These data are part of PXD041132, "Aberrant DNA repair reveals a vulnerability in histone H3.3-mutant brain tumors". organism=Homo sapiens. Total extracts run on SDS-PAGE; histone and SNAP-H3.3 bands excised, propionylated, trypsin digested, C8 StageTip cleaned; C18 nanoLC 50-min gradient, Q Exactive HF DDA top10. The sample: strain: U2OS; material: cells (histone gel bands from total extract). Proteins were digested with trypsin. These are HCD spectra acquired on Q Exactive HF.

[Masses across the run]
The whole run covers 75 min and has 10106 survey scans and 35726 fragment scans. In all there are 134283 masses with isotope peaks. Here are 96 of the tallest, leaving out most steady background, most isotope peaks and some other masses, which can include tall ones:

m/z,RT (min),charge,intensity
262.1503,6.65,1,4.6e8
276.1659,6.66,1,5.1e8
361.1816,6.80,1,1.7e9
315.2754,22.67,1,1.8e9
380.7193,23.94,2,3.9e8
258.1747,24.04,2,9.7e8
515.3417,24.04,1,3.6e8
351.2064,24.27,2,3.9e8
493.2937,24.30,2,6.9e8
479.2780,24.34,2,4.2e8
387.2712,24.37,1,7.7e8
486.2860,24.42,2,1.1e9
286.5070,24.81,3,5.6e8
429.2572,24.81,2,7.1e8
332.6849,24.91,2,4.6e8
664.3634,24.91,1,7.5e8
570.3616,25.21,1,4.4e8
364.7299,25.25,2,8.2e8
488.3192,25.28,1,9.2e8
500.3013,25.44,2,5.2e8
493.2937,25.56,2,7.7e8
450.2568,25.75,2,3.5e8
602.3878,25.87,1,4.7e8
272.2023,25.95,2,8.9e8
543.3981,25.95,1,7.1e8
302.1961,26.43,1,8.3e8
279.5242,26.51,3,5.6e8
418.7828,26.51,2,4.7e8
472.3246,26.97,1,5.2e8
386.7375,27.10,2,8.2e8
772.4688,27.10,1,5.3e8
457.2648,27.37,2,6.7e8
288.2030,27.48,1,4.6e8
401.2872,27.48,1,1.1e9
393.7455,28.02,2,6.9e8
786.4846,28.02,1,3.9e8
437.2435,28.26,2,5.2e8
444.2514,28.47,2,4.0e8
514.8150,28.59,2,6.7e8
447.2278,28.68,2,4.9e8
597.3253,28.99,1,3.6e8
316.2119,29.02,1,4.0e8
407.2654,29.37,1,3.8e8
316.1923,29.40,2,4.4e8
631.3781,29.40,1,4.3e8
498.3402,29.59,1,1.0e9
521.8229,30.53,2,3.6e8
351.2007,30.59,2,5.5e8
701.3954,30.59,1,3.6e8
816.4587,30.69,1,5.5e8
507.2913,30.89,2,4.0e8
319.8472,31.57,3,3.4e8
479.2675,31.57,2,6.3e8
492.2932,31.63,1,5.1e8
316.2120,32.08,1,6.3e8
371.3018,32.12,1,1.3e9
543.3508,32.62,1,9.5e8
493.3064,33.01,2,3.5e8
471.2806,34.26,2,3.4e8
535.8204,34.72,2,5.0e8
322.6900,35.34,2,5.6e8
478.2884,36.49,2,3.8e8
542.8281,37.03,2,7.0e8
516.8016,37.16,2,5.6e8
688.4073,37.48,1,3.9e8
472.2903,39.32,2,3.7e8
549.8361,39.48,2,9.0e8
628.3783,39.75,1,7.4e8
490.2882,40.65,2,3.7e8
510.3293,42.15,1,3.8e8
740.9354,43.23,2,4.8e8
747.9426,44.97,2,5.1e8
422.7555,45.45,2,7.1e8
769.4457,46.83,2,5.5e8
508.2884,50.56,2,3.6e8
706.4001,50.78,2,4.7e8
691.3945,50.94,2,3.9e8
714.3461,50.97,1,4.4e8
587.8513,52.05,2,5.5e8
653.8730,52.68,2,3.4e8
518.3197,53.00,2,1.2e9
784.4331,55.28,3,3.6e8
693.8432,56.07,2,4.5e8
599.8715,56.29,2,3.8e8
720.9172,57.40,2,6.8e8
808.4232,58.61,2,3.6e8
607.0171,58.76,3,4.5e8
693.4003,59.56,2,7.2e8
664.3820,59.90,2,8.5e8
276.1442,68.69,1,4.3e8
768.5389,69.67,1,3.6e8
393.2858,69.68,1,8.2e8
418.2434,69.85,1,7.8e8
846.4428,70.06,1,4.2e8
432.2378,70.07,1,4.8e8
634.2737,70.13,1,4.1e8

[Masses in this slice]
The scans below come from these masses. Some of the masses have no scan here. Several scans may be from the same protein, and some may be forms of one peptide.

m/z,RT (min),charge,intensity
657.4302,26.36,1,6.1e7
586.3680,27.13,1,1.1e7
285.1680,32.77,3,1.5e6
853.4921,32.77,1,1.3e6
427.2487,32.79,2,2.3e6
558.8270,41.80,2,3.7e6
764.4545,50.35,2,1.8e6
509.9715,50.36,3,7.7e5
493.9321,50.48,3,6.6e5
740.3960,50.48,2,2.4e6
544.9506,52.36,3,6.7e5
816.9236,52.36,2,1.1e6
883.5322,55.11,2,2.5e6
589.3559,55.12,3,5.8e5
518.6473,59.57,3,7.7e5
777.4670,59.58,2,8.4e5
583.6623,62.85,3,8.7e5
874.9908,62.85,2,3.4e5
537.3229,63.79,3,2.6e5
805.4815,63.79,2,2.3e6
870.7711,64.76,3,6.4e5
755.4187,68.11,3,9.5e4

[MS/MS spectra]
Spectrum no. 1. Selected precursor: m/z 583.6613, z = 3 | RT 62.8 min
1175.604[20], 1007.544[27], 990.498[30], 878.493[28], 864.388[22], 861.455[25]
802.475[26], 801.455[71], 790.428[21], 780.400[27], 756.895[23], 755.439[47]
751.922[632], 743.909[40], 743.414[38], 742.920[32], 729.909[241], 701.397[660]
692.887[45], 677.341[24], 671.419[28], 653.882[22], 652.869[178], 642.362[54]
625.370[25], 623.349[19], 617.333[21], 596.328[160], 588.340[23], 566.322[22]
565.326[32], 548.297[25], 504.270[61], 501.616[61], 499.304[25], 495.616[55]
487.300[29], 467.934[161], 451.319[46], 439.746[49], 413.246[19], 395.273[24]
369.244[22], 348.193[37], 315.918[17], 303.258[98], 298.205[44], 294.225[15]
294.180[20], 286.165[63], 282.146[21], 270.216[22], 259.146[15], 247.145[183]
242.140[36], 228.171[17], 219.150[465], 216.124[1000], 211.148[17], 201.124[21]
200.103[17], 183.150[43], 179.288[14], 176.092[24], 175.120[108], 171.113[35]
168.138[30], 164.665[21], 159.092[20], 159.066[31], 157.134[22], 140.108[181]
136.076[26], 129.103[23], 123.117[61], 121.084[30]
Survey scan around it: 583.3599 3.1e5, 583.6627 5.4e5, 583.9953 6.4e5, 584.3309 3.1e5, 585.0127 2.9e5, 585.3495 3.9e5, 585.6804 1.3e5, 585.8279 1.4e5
ID: FVTPLK(+56.03)EALEAYRR
Conf.: 0.90
Competing matches: -
Explained peaks: 701.397 -> y11++; 751.922 -> y12++; 219.150 -> a2; 247.145 -> b2; 652.869 -> y10++; 467.934 -> y11+++; 596.328 -> y9++; 175.120 -> y1; 801.455 -> y13++; 504.270 -> y8++; 501.616 -> y12+++; 439.746 -> y7++; 692.887 -> y11-NH3++; 743.909 -> y12-NH3++ iso1; 743.414 -> y12-NH3++; 348.193 -> b3; 565.326 -> y4; 742.920 -> y12-H2O++; 990.498 -> y8-NH3; 878.493 -> y7; 1007.544 -> y8; 136.076 -> Y immonium; 548.297 -> y4-NH3; 861.455 -> y7-NH3; 677.341 -> y5-NH3; 201.124 -> internal VT; 790.428 -> y6-NH3

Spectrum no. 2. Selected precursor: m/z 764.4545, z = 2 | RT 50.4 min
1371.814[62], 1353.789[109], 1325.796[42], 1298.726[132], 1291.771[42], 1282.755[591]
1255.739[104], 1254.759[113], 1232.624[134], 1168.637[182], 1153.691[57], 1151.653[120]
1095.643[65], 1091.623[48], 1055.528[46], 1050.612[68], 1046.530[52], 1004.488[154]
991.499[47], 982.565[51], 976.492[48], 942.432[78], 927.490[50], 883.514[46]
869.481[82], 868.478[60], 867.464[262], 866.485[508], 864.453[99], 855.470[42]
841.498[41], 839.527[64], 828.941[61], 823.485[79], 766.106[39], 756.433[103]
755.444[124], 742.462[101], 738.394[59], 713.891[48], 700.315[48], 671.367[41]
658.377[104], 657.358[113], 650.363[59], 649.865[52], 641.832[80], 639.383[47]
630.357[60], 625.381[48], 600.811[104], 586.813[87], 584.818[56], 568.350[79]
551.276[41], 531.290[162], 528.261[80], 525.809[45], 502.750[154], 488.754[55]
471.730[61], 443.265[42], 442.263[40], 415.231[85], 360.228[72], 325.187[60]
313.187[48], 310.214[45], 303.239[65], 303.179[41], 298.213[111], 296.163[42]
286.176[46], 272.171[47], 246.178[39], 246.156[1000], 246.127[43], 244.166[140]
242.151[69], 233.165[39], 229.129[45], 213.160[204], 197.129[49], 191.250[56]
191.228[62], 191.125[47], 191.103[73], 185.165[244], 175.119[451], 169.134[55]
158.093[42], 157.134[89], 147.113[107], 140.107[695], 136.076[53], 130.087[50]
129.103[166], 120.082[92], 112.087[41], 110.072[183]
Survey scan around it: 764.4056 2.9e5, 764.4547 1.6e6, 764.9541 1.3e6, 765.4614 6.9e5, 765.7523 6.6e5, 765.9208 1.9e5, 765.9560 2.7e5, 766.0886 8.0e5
ID: VIFTK(+56.03)PVRGVEAR
Conf.: 0.90
Competing matches: -
Explained peaks: 246.156 -> y2; 1282.755 -> b11; 866.485 -> y8-NH3; 175.119 -> y1; 185.165 -> a2; 213.160 -> b2; 531.290 -> y5; 1298.726 -> y11-NH3; 755.444 -> parent-H2O++; 1151.653 -> y10-NH3; 1254.759 -> a11; 1353.789 -> b12; 658.377 -> y11++; 120.082 -> F immonium; 568.350 -> b10-H2O++; 360.228 -> b3; 1050.612 -> y9-NH3; 650.363 -> y11-NH3++ iso1; 169.134 -> internal PV-CO; 649.865 -> y11-NH3++; 197.129 -> internal PV; 883.514 -> y8; 286.176 -> internal TK(+56.03); 525.809 -> y9-NH3++; 229.129 -> y2-NH3; 158.093 -> y1-NH3; 1325.796 -> a12; 443.265 -> b4-H2O; 112.087 -> R-NH3 immonium; 442.263 -> y8++

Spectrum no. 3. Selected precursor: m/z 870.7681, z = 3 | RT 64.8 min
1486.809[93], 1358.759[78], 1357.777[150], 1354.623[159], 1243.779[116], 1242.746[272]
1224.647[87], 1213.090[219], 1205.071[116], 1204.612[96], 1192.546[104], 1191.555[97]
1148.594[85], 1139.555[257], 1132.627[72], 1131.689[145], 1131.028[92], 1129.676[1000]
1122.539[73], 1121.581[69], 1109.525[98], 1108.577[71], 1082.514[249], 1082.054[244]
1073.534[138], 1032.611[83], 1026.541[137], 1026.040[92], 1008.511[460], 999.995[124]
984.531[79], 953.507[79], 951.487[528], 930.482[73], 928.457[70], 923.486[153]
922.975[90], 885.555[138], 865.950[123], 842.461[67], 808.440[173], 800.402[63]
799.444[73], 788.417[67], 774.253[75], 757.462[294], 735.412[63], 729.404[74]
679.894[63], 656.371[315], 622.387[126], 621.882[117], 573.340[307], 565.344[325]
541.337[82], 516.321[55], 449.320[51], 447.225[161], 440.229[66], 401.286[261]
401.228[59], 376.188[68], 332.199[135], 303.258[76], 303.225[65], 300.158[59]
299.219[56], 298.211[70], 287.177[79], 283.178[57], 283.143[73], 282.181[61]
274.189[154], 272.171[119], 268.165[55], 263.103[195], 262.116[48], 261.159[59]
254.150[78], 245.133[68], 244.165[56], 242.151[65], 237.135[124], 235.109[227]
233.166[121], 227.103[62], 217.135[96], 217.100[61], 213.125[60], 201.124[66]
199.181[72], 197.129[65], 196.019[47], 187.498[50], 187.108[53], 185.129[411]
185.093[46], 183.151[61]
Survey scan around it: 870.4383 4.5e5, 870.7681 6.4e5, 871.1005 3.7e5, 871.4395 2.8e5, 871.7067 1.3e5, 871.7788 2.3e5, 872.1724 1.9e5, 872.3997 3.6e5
ID: ALFDFNGNDEEDLPFKK(+56.03)GDILR via the M+1 peak
Conf.: 0.90
Competing matches: -
Explained peaks: 1129.676 -> y9; 951.487 -> y16++; 1008.511 -> y17++; 185.129 -> b2; 565.344 -> y9++; 573.340 -> y5; 757.462 -> y6; 1242.746 -> y10; 401.286 -> y3; 1139.555 -> y19++; 1082.054 -> y18++; 235.109 -> internal FD-CO; 1213.090 -> y20++; 263.103 -> internal FD; 808.440 -> y13++; 447.225 -> b4; 1357.777 -> y11; 885.555 -> y7; 1073.534 -> y18-NH3++; 332.199 -> b3; 622.387 -> y10++ iso1; 999.995 -> y17-NH3++; 865.950 -> y14++; 233.166 -> internal LF-CO; 621.882 -> y10++; 1486.809 -> y12; 1131.028 -> y19-NH3++; 922.975 -> y15++; 1032.611 -> y8; 287.177 -> y5++; 799.444 -> y13-H2O++; 376.188 -> internal LFD; 242.151 -> internal K(+56.03)G; 735.412 -> y12-NH3++; 261.159 -> internal LF; 516.321 -> y4

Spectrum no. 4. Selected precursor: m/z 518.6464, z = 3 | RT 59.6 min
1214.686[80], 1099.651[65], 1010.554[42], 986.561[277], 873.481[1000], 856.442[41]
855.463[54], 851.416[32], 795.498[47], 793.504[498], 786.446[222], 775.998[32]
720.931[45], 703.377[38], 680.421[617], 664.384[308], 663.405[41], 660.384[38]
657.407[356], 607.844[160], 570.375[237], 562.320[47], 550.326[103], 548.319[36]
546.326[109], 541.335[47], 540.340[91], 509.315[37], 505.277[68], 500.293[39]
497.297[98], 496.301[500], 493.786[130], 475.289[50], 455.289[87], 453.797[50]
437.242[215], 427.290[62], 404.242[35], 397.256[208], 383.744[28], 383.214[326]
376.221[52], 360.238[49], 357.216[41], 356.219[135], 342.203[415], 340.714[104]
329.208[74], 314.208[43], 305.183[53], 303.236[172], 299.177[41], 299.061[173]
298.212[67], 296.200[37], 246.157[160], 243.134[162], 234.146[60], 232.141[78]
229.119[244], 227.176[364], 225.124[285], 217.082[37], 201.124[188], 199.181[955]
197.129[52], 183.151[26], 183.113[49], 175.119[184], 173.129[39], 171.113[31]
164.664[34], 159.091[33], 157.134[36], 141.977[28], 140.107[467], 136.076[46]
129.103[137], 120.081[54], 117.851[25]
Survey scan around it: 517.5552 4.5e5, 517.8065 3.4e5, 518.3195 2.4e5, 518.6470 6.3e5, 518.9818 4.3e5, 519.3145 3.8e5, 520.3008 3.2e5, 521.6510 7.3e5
ID: IILDLISESPIKGR
Conf.: 0.99
Competing matches: -
Explained peaks: 873.481 -> y8; 199.181 -> a2; 342.203 -> internal ILD; 227.176 -> b2; 657.407 -> y6; 664.384 -> y12++; 986.561 -> y9; 229.119 -> internal LD; 570.375 -> y5; 786.446 -> y7; 437.242 -> y8++; 201.124 -> internal IS; 175.119 -> y1; 607.844 -> y11++; 493.786 -> y9++; 550.326 -> y10++; 455.289 -> b4; 1214.686 -> y11; 232.141 -> y2; 329.208 -> y6++; 1099.651 -> y10; 427.290 -> a4; 855.463 -> y8-H2O; 360.238 -> y3; 183.113 -> internal IS-H2O; 720.931 -> y13++; 314.208 -> internal LIS; 856.442 -> y8-NH3; 173.129 -> internal IS-CO; 217.082 -> internal SE; 296.200 -> internal LIS-H2O

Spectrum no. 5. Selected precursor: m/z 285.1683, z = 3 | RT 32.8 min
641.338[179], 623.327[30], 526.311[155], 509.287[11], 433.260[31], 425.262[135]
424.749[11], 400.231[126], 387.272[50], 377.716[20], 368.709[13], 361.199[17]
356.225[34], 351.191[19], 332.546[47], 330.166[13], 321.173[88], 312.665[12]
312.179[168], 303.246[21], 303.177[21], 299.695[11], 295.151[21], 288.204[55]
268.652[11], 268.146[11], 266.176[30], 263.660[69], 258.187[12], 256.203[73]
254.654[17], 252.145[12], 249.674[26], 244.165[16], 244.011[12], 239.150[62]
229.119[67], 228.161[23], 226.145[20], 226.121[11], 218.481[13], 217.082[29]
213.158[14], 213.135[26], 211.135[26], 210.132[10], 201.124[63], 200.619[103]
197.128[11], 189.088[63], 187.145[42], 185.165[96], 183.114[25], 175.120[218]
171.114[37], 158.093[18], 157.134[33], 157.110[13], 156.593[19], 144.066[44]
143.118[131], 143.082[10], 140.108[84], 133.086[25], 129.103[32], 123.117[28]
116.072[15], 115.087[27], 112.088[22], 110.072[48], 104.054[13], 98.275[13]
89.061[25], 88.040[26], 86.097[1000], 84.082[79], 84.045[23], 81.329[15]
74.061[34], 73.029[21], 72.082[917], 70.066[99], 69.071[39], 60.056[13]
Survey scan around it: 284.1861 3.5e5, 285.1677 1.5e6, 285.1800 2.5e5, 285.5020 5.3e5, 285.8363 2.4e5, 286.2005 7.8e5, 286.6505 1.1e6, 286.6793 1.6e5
ID: VIDTLHR
Conf.: 0.99
Competing matches: -
Explained peaks: 86.097 -> L/I immonium; 72.082 -> V immonium; 175.120 -> y1; 641.338 -> y5; 312.179 -> y2; 526.311 -> y4; 425.262 -> y3; 185.165 -> a2; 321.173 -> y5++; 263.660 -> y4++; 229.119 -> internal ID; 189.088 -> internal DT-CO; 201.124 -> internal ID-CO; 110.072 -> H immonium; 74.061 -> T immonium; 623.327 -> y5-H2O; 217.082 -> internal DT; 88.040 -> D immonium; 213.135 -> y3++; 112.088 -> R-NH3 immonium; 295.151 -> y2-NH3; 377.716 -> y6++; 156.593 -> y2++; 158.093 -> y1-NH3; 254.654 -> y4-H2O++; 213.158 -> b2; 157.110 -> y1-H2O; 368.709 -> y6-H2O++; 330.166 -> internal IDT; 252.145 -> y6+++; 509.287 -> y4-NH3

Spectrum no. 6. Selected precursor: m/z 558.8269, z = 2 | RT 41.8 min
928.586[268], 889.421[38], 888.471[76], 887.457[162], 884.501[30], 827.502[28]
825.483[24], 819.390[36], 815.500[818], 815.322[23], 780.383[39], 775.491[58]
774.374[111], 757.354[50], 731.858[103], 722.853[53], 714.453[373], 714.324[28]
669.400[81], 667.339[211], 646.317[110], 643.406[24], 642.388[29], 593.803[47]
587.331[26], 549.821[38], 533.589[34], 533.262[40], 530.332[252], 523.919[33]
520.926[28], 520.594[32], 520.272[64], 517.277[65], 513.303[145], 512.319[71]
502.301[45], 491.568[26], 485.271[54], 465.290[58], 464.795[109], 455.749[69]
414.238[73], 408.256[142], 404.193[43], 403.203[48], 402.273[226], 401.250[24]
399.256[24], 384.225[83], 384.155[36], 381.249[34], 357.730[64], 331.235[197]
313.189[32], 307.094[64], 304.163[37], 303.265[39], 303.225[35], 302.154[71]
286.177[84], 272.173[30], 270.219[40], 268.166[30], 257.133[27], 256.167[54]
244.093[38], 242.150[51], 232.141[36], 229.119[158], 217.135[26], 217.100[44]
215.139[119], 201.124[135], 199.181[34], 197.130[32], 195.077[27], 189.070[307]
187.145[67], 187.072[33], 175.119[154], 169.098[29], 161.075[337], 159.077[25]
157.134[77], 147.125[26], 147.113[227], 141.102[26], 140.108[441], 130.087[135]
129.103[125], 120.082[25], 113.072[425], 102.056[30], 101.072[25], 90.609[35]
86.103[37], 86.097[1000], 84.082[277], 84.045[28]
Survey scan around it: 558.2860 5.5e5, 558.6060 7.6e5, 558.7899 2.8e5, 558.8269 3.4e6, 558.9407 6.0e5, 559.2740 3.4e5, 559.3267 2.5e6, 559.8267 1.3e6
ID: GMITK(+56.03)QAK(+56.03)K
Conf.: 0.90
Competing matches: -
Explained peaks: 86.097 -> L/I immonium; 815.500 -> y6; 714.453 -> y5; 161.075 -> a2; 189.070 -> b2; 84.082 -> K-NH3 immonium; 928.586 -> y7; 530.332 -> y4; 147.113 -> y1; 402.273 -> y3; 331.235 -> y2; 513.303 -> y4-NH3; 408.256 -> y6++; 130.087 -> y1-NH3; 129.103 -> y1-H2O; 215.139 -> internal IT; 464.795 -> y7++; 286.177 -> internal TK(+56.03); 384.225 -> internal K(+56.03)QA; 414.238 -> internal TK(+56.03)Q; 512.319 -> y4-H2O; 302.154 -> b3; 187.145 -> internal IT-CO; 357.730 -> y5++; 485.271 -> internal TK(+56.03)QA; 256.167 -> internal AK(+56.03); 403.203 -> b4; 549.821 -> parent-H2O++; 197.130 -> internal IT-H2O; 313.189 -> internal K(+56.03)Q; 268.166 -> internal TK(+56.03)-H2O; 84.045 -> Q-NH3 immonium; 587.331 -> b5; 101.072 -> Q immonium

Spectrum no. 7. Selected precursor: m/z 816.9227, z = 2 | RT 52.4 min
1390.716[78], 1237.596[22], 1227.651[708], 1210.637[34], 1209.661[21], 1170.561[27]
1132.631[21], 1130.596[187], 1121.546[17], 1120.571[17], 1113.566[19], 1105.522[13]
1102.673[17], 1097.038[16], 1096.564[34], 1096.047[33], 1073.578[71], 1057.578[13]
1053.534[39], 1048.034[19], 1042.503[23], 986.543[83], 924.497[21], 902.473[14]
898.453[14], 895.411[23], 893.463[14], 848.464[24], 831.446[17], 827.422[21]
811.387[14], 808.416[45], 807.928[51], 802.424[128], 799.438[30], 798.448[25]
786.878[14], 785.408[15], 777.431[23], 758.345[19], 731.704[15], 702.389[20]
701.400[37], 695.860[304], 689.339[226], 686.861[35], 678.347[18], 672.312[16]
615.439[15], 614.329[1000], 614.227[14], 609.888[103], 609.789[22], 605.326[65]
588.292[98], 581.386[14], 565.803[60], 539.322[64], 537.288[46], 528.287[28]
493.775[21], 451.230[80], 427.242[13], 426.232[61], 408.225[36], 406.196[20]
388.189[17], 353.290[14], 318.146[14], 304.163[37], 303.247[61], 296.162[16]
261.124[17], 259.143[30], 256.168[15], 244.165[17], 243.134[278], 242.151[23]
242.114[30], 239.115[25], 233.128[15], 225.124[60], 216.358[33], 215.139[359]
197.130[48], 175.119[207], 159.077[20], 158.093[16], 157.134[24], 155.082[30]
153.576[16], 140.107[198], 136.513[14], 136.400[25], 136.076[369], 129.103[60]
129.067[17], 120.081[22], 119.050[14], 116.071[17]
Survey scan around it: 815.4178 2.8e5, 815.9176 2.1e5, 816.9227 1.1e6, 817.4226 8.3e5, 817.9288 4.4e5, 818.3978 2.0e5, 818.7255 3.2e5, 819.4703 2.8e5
ID: EIYPGSK(+56.03)ITHFER
Conf.: 0.90
Competing matches: -
Explained peaks: 614.329 -> y10++; 1227.651 -> y10; 136.076 -> Y immonium; 215.139 -> a2; 695.860 -> y11++; 243.134 -> b2; 689.339 -> y5; 175.119 -> y1; 1130.596 -> y9; 802.424 -> y6; 588.292 -> y4; 986.543 -> y7; 451.230 -> y3; 1390.716 -> y11; 1073.578 -> y8; 605.326 -> y10-H2O++; 539.322 -> internal PGSK(+56.03)I; 426.232 -> internal PGSK(+56.03); 565.803 -> y9++; 225.124 -> b2-H2O; 537.288 -> y8++; 808.416 -> parent-NH3++; 304.163 -> y2; 686.861 -> y11-H2O++; 1210.637 -> y10-NH3; 155.082 -> internal PG; 242.114 -> internal PGS; 528.287 -> y8-H2O++; 239.115 -> internal TH; 120.081 -> F immonium; 493.775 -> y7++; 406.196 -> b3; 1113.566 -> y9-NH3; 388.189 -> b3-H2O; 261.124 -> internal YP; 158.093 -> y1-NH3; 672.312 -> y5-NH3; 233.128 -> internal YP-CO; 318.146 -> internal YPG

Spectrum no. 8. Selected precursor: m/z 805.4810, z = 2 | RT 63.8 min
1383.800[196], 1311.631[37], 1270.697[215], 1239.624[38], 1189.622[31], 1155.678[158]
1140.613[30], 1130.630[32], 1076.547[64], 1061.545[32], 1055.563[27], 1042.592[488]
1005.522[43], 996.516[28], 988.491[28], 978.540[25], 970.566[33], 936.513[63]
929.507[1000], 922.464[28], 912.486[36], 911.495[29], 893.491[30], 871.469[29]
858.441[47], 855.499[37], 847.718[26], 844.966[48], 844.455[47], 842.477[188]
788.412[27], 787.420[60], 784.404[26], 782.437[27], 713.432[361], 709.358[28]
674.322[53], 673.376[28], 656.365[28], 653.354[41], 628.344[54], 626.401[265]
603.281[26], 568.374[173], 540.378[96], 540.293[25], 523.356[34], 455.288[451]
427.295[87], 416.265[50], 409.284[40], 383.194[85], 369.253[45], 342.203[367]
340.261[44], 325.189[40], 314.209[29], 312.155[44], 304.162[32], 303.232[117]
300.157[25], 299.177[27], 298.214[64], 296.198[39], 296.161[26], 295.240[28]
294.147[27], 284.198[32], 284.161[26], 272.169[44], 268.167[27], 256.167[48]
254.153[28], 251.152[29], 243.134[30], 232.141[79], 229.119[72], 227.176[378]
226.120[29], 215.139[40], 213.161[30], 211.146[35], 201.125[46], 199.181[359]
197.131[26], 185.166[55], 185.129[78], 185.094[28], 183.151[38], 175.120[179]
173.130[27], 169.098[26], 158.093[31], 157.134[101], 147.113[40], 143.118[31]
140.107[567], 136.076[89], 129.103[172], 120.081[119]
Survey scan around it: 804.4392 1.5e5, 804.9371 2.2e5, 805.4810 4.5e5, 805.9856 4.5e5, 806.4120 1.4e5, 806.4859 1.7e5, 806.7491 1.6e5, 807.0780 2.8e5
Relative to scan 4, the neutral mass is about 56.03 Da heavier. The peaks in common include that scan's b2, b4, y1 and y2. Shifted by that mass: that scan's y3 to 416.265, y5 to 626.401, y6 to 713.432, y7 to 842.477, y8 to 929.507.
ID: IILDLISESPIK(+56.03)GR
Conf.: 0.90
Competing matches: -
Explained peaks: 929.507 -> y8; 1042.592 -> y9; 455.288 -> b4; 227.176 -> b2; 342.203 -> internal ILD; 713.432 -> y6; 199.181 -> a2; 626.401 -> y5; 1270.697 -> y11; 1383.800 -> y12; 842.477 -> y7; 175.120 -> y1; 568.374 -> b5; 1155.678 -> y10; 540.378 -> a5; 427.295 -> a4; 232.141 -> y2; 229.119 -> internal LD; 298.214 -> internal IK(+56.03); 416.265 -> y3; 201.125 -> internal IS; 340.261 -> b3; 296.198 -> internal LIS-H2O; 183.151 -> internal PI-CO; 912.486 -> y8-NH3; 211.146 -> internal PI; 158.093 -> y1-NH3; 911.495 -> y8-H2O; 314.209 -> internal LIS; 185.094 -> internal SP; 173.130 -> internal IS-CO

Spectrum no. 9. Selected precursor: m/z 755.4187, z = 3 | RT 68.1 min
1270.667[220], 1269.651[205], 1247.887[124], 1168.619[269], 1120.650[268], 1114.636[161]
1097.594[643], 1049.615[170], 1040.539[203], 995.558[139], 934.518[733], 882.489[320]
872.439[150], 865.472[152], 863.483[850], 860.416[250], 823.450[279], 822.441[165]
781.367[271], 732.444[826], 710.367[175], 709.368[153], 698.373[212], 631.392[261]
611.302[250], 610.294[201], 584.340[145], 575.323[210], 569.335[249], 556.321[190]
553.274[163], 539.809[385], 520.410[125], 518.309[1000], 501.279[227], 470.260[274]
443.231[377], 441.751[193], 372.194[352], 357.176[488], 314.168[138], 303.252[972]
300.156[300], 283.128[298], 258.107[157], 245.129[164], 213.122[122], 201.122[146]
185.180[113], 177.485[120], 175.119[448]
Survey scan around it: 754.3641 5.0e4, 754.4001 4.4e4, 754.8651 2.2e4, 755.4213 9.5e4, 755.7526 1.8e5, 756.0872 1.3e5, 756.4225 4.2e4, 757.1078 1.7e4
ID: DK(+56.03)GLVEK(+56.03)LTAYAMTIPFVR
Conf.: 0.90
Competing matches: -
Explained peaks: 518.309 -> y4; 863.483 -> y7; 732.444 -> y6; 934.518 -> y8; 1097.594 -> y9; 357.176 -> b3; 175.119 -> y1; 539.809 -> b9-H2O++; 443.231 -> internal MTIP; 882.489 -> b7; 300.156 -> b2; 283.128 -> b2-NH3; 470.260 -> b4; 1168.619 -> y10; 631.392 -> y5; 569.335 -> b5; 501.279 -> y4-NH3; 698.373 -> b6; 575.323 -> b10-H2O++; 1269.651 -> y11; 441.751 -> b7++; 245.129 -> internal PF; 865.472 -> b7-NH3; 584.340 -> b10++

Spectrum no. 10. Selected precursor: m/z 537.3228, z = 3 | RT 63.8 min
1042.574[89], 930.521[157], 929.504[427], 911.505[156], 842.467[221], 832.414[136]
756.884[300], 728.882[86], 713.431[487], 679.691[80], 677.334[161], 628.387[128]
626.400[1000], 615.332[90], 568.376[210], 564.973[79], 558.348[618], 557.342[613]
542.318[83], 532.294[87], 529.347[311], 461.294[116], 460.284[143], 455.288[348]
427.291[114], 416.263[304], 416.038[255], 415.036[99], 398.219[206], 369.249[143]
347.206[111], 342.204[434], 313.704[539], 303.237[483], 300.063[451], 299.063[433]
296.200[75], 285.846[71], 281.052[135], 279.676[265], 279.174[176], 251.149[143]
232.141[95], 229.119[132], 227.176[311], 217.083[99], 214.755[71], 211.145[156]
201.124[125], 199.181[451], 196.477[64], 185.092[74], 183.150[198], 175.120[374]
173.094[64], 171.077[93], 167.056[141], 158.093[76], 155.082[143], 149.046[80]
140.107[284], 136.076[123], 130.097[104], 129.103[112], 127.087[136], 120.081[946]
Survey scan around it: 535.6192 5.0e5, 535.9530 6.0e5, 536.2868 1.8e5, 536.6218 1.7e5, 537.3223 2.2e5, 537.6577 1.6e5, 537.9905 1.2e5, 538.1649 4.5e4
The same neutral mass as scan 8, at another charge and at about the same time. Recurring here: that scan's b5, y1, y2, y3, y5, y6, y7 and y8.
ID: IILDLISESPIK(+56.03)GR
Conf.: 0.90
Competing matches: -
Explained peaks: 626.400 -> y5; 313.704 -> y5++; 713.431 -> y6; 199.181 -> a2; 342.204 -> internal ILD; 929.504 -> y8; 175.120 -> y1; 455.288 -> b4; 529.347 -> y4; 227.176 -> b2; 416.263 -> y3; 842.467 -> y7; 568.376 -> b5; 911.505 -> y8-H2O; 427.291 -> a4; 232.141 -> y2; 158.093 -> y1-NH3

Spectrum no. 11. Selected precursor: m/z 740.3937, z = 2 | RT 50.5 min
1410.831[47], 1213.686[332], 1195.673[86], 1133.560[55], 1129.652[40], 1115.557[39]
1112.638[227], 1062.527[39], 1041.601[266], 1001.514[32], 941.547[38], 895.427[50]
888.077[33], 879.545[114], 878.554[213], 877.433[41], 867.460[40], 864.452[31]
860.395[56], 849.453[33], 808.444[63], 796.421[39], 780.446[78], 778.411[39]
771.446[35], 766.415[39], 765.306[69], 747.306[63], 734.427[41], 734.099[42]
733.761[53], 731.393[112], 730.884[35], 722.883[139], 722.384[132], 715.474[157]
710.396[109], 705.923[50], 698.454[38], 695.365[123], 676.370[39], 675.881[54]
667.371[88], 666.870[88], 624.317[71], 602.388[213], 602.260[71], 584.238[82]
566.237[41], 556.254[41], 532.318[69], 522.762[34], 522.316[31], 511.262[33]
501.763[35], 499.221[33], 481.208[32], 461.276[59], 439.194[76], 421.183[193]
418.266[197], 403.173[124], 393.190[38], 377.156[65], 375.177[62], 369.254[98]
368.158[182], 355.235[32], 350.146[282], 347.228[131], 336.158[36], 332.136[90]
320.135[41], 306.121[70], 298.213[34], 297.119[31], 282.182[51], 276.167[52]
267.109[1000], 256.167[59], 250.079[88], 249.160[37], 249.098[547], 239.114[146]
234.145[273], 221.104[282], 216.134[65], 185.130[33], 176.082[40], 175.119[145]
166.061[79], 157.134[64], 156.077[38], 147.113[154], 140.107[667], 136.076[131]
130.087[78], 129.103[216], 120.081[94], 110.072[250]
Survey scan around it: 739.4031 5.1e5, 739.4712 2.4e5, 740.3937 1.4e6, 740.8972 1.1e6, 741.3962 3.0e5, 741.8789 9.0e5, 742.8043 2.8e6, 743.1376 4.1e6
ID: EHTAYYIK(+56.03)ALSK
Conf.: 0.90
Competing matches: -
Explained peaks: 267.109 -> b2; 249.098 -> b2-H2O; 1213.686 -> y10; 350.146 -> b3-H2O; 234.145 -> y2; 1041.601 -> y8; 110.072 -> H immonium; 1112.638 -> y9; 129.103 -> y1-H2O; 602.388 -> y5; 418.266 -> y4; 421.183 -> b4-H2O; 368.158 -> b3; 715.474 -> y6; 147.113 -> y1; 239.114 -> a2; 136.076 -> Y immonium; 347.228 -> y3; 731.393 -> parent-H2O++; 667.371 -> y11-H2O++ iso1; 666.870 -> y11-H2O++; 1195.673 -> y10-H2O; 130.087 -> y1-NH3; 439.194 -> b4; 602.260 -> b5; 532.318 -> internal YIK(+56.03)A; 216.134 -> y2-H2O; 157.134 -> internal AL-CO; 747.306 -> b6-H2O; 256.167 -> internal K(+56.03)A; 461.276 -> internal YIK(+56.03); 860.395 -> b7-H2O; 1133.560 -> b9; 675.881 -> y11++; 1062.527 -> b8; 1115.557 -> b9-H2O; 336.158 -> internal TAY; 298.213 -> internal IK(+56.03); 522.762 -> b8-H2O++; 499.221 -> internal TAYY; 185.130 -> internal AL

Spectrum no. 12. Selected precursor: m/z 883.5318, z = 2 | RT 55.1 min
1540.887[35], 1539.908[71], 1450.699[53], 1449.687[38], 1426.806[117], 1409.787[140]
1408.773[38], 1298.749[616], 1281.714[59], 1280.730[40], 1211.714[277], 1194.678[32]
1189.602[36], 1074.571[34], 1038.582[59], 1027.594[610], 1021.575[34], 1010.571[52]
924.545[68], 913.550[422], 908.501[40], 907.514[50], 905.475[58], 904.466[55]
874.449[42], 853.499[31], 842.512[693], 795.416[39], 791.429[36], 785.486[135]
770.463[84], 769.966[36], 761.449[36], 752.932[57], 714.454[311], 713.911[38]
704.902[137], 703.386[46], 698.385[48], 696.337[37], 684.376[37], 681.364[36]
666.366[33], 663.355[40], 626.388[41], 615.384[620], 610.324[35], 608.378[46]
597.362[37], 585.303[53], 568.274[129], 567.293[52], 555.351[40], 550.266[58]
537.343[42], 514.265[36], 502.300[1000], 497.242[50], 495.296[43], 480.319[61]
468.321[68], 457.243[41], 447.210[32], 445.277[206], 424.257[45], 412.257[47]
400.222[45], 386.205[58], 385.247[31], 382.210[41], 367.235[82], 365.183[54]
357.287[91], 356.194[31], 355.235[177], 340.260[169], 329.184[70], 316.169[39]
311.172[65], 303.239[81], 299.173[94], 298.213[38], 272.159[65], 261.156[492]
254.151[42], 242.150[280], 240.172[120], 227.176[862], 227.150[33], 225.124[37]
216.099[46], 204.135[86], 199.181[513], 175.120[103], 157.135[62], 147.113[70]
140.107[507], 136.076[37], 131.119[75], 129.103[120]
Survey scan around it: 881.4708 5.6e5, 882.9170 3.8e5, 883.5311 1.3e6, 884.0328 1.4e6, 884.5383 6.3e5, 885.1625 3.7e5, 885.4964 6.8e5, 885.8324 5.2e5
ID: ILLQSK(+56.03)NAGAVIGK(+56.03)GGK
Conf.: 0.90
Competing matches: -
Explained peaks: 502.300 -> y5; 227.176 -> b2; 842.512 -> y9; 615.384 -> y6; 1298.749 -> y13; 1027.594 -> y11; 199.181 -> a2; 261.156 -> y3; 913.550 -> y10; 714.454 -> y7; 242.150 -> internal LQ; 1211.714 -> y12; 445.277 -> y4; 355.235 -> internal LLQ; 340.260 -> b3; 1409.787 -> y14-NH3; 704.902 -> y14-H2O++; 785.486 -> y8; 129.103 -> y1-H2O; 1426.806 -> y14; 299.173 -> internal K(+56.03)N; 204.135 -> y2; 329.184 -> internal LQS; 147.113 -> y1; 468.321 -> b4; 272.159 -> internal SK(+56.03); 311.172 -> internal LQS-H2O; 1281.714 -> y13-NH3; 386.205 -> internal SK(+56.03)N; 1010.571 -> y11-NH3; 412.257 -> internal IGK(+56.03)G; 216.099 -> internal QS; 400.222 -> internal QSK(+56.03); 254.151 -> internal SK(+56.03)-H2O; 537.343 -> b5-H2O; 457.243 -> internal SK(+56.03)NA; 382.210 -> internal QSK(+56.03)-H2O; 555.351 -> b5; 1280.730 -> y13-H2O; 713.911 -> y14++; 761.449 -> y15-H2O++; 514.265 -> internal QSK(+56.03)N; 1194.678 -> y12-NH3; 356.194 -> internal GK(+56.03)GG

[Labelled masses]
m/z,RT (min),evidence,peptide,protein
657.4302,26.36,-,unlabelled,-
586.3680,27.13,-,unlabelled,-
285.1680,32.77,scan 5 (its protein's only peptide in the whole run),VIDTLHR,ARMT1 (rests on one peptide)
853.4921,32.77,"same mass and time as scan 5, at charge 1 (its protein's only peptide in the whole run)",VIDTLHR,ARMT1 (rests on one peptide)
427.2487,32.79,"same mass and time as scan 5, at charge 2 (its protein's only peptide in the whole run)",VIDTLHR,ARMT1 (rests on one peptide)
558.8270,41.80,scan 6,GMITK(+56.03)QAK(+56.03)K,PPP1CC
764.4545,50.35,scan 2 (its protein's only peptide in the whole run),VIFTK(+56.03)PVRGVEAR,TSSC4 (rests on one peptide)
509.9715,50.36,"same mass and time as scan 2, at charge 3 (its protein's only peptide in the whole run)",VIFTK(+56.03)PVRGVEAR,TSSC4 (rests on one peptide)
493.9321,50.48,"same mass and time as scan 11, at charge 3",EHTAYYIK(+56.03)ALSK,UQCRC1
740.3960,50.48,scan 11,EHTAYYIK(+56.03)ALSK,UQCRC1
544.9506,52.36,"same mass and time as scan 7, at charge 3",EIYPGSK(+56.03)ITHFER,MDP1
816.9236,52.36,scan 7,EIYPGSK(+56.03)ITHFER,MDP1
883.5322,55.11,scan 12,ILLQSK(+56.03)NAGAVIGK(+56.03)GGK,HNRNPK
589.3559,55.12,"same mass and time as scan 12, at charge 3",ILLQSK(+56.03)NAGAVIGK(+56.03)GGK,HNRNPK
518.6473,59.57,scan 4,IILDLISESPIKGR,HNRNPK
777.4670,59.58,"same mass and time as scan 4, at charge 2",IILDLISESPIKGR,HNRNPK
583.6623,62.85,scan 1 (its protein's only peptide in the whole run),FVTPLK(+56.03)EALEAYRR,POLE3 (rests on one peptide)
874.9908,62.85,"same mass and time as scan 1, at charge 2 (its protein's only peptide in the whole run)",FVTPLK(+56.03)EALEAYRR,POLE3 (rests on one peptide)
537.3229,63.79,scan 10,IILDLISESPIK(+56.03)GR,HNRNPK
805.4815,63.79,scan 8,IILDLISESPIK(+56.03)GR,HNRNPK
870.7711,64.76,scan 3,ALFDFNGNDEEDLPFKK(+56.03)GDILR via the M+1 peak,CRK
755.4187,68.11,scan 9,DK(+56.03)GLVEK(+56.03)LTAYAMTIPFVR,HADHA

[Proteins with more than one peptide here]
- Scans 4, 8, 10 and 12: 2 peptides of Heterogeneous nuclear ribonucleoprotein K (HNRNPK, P61978). These scans cover residues 47-63 and 208-221 of its 463 residues.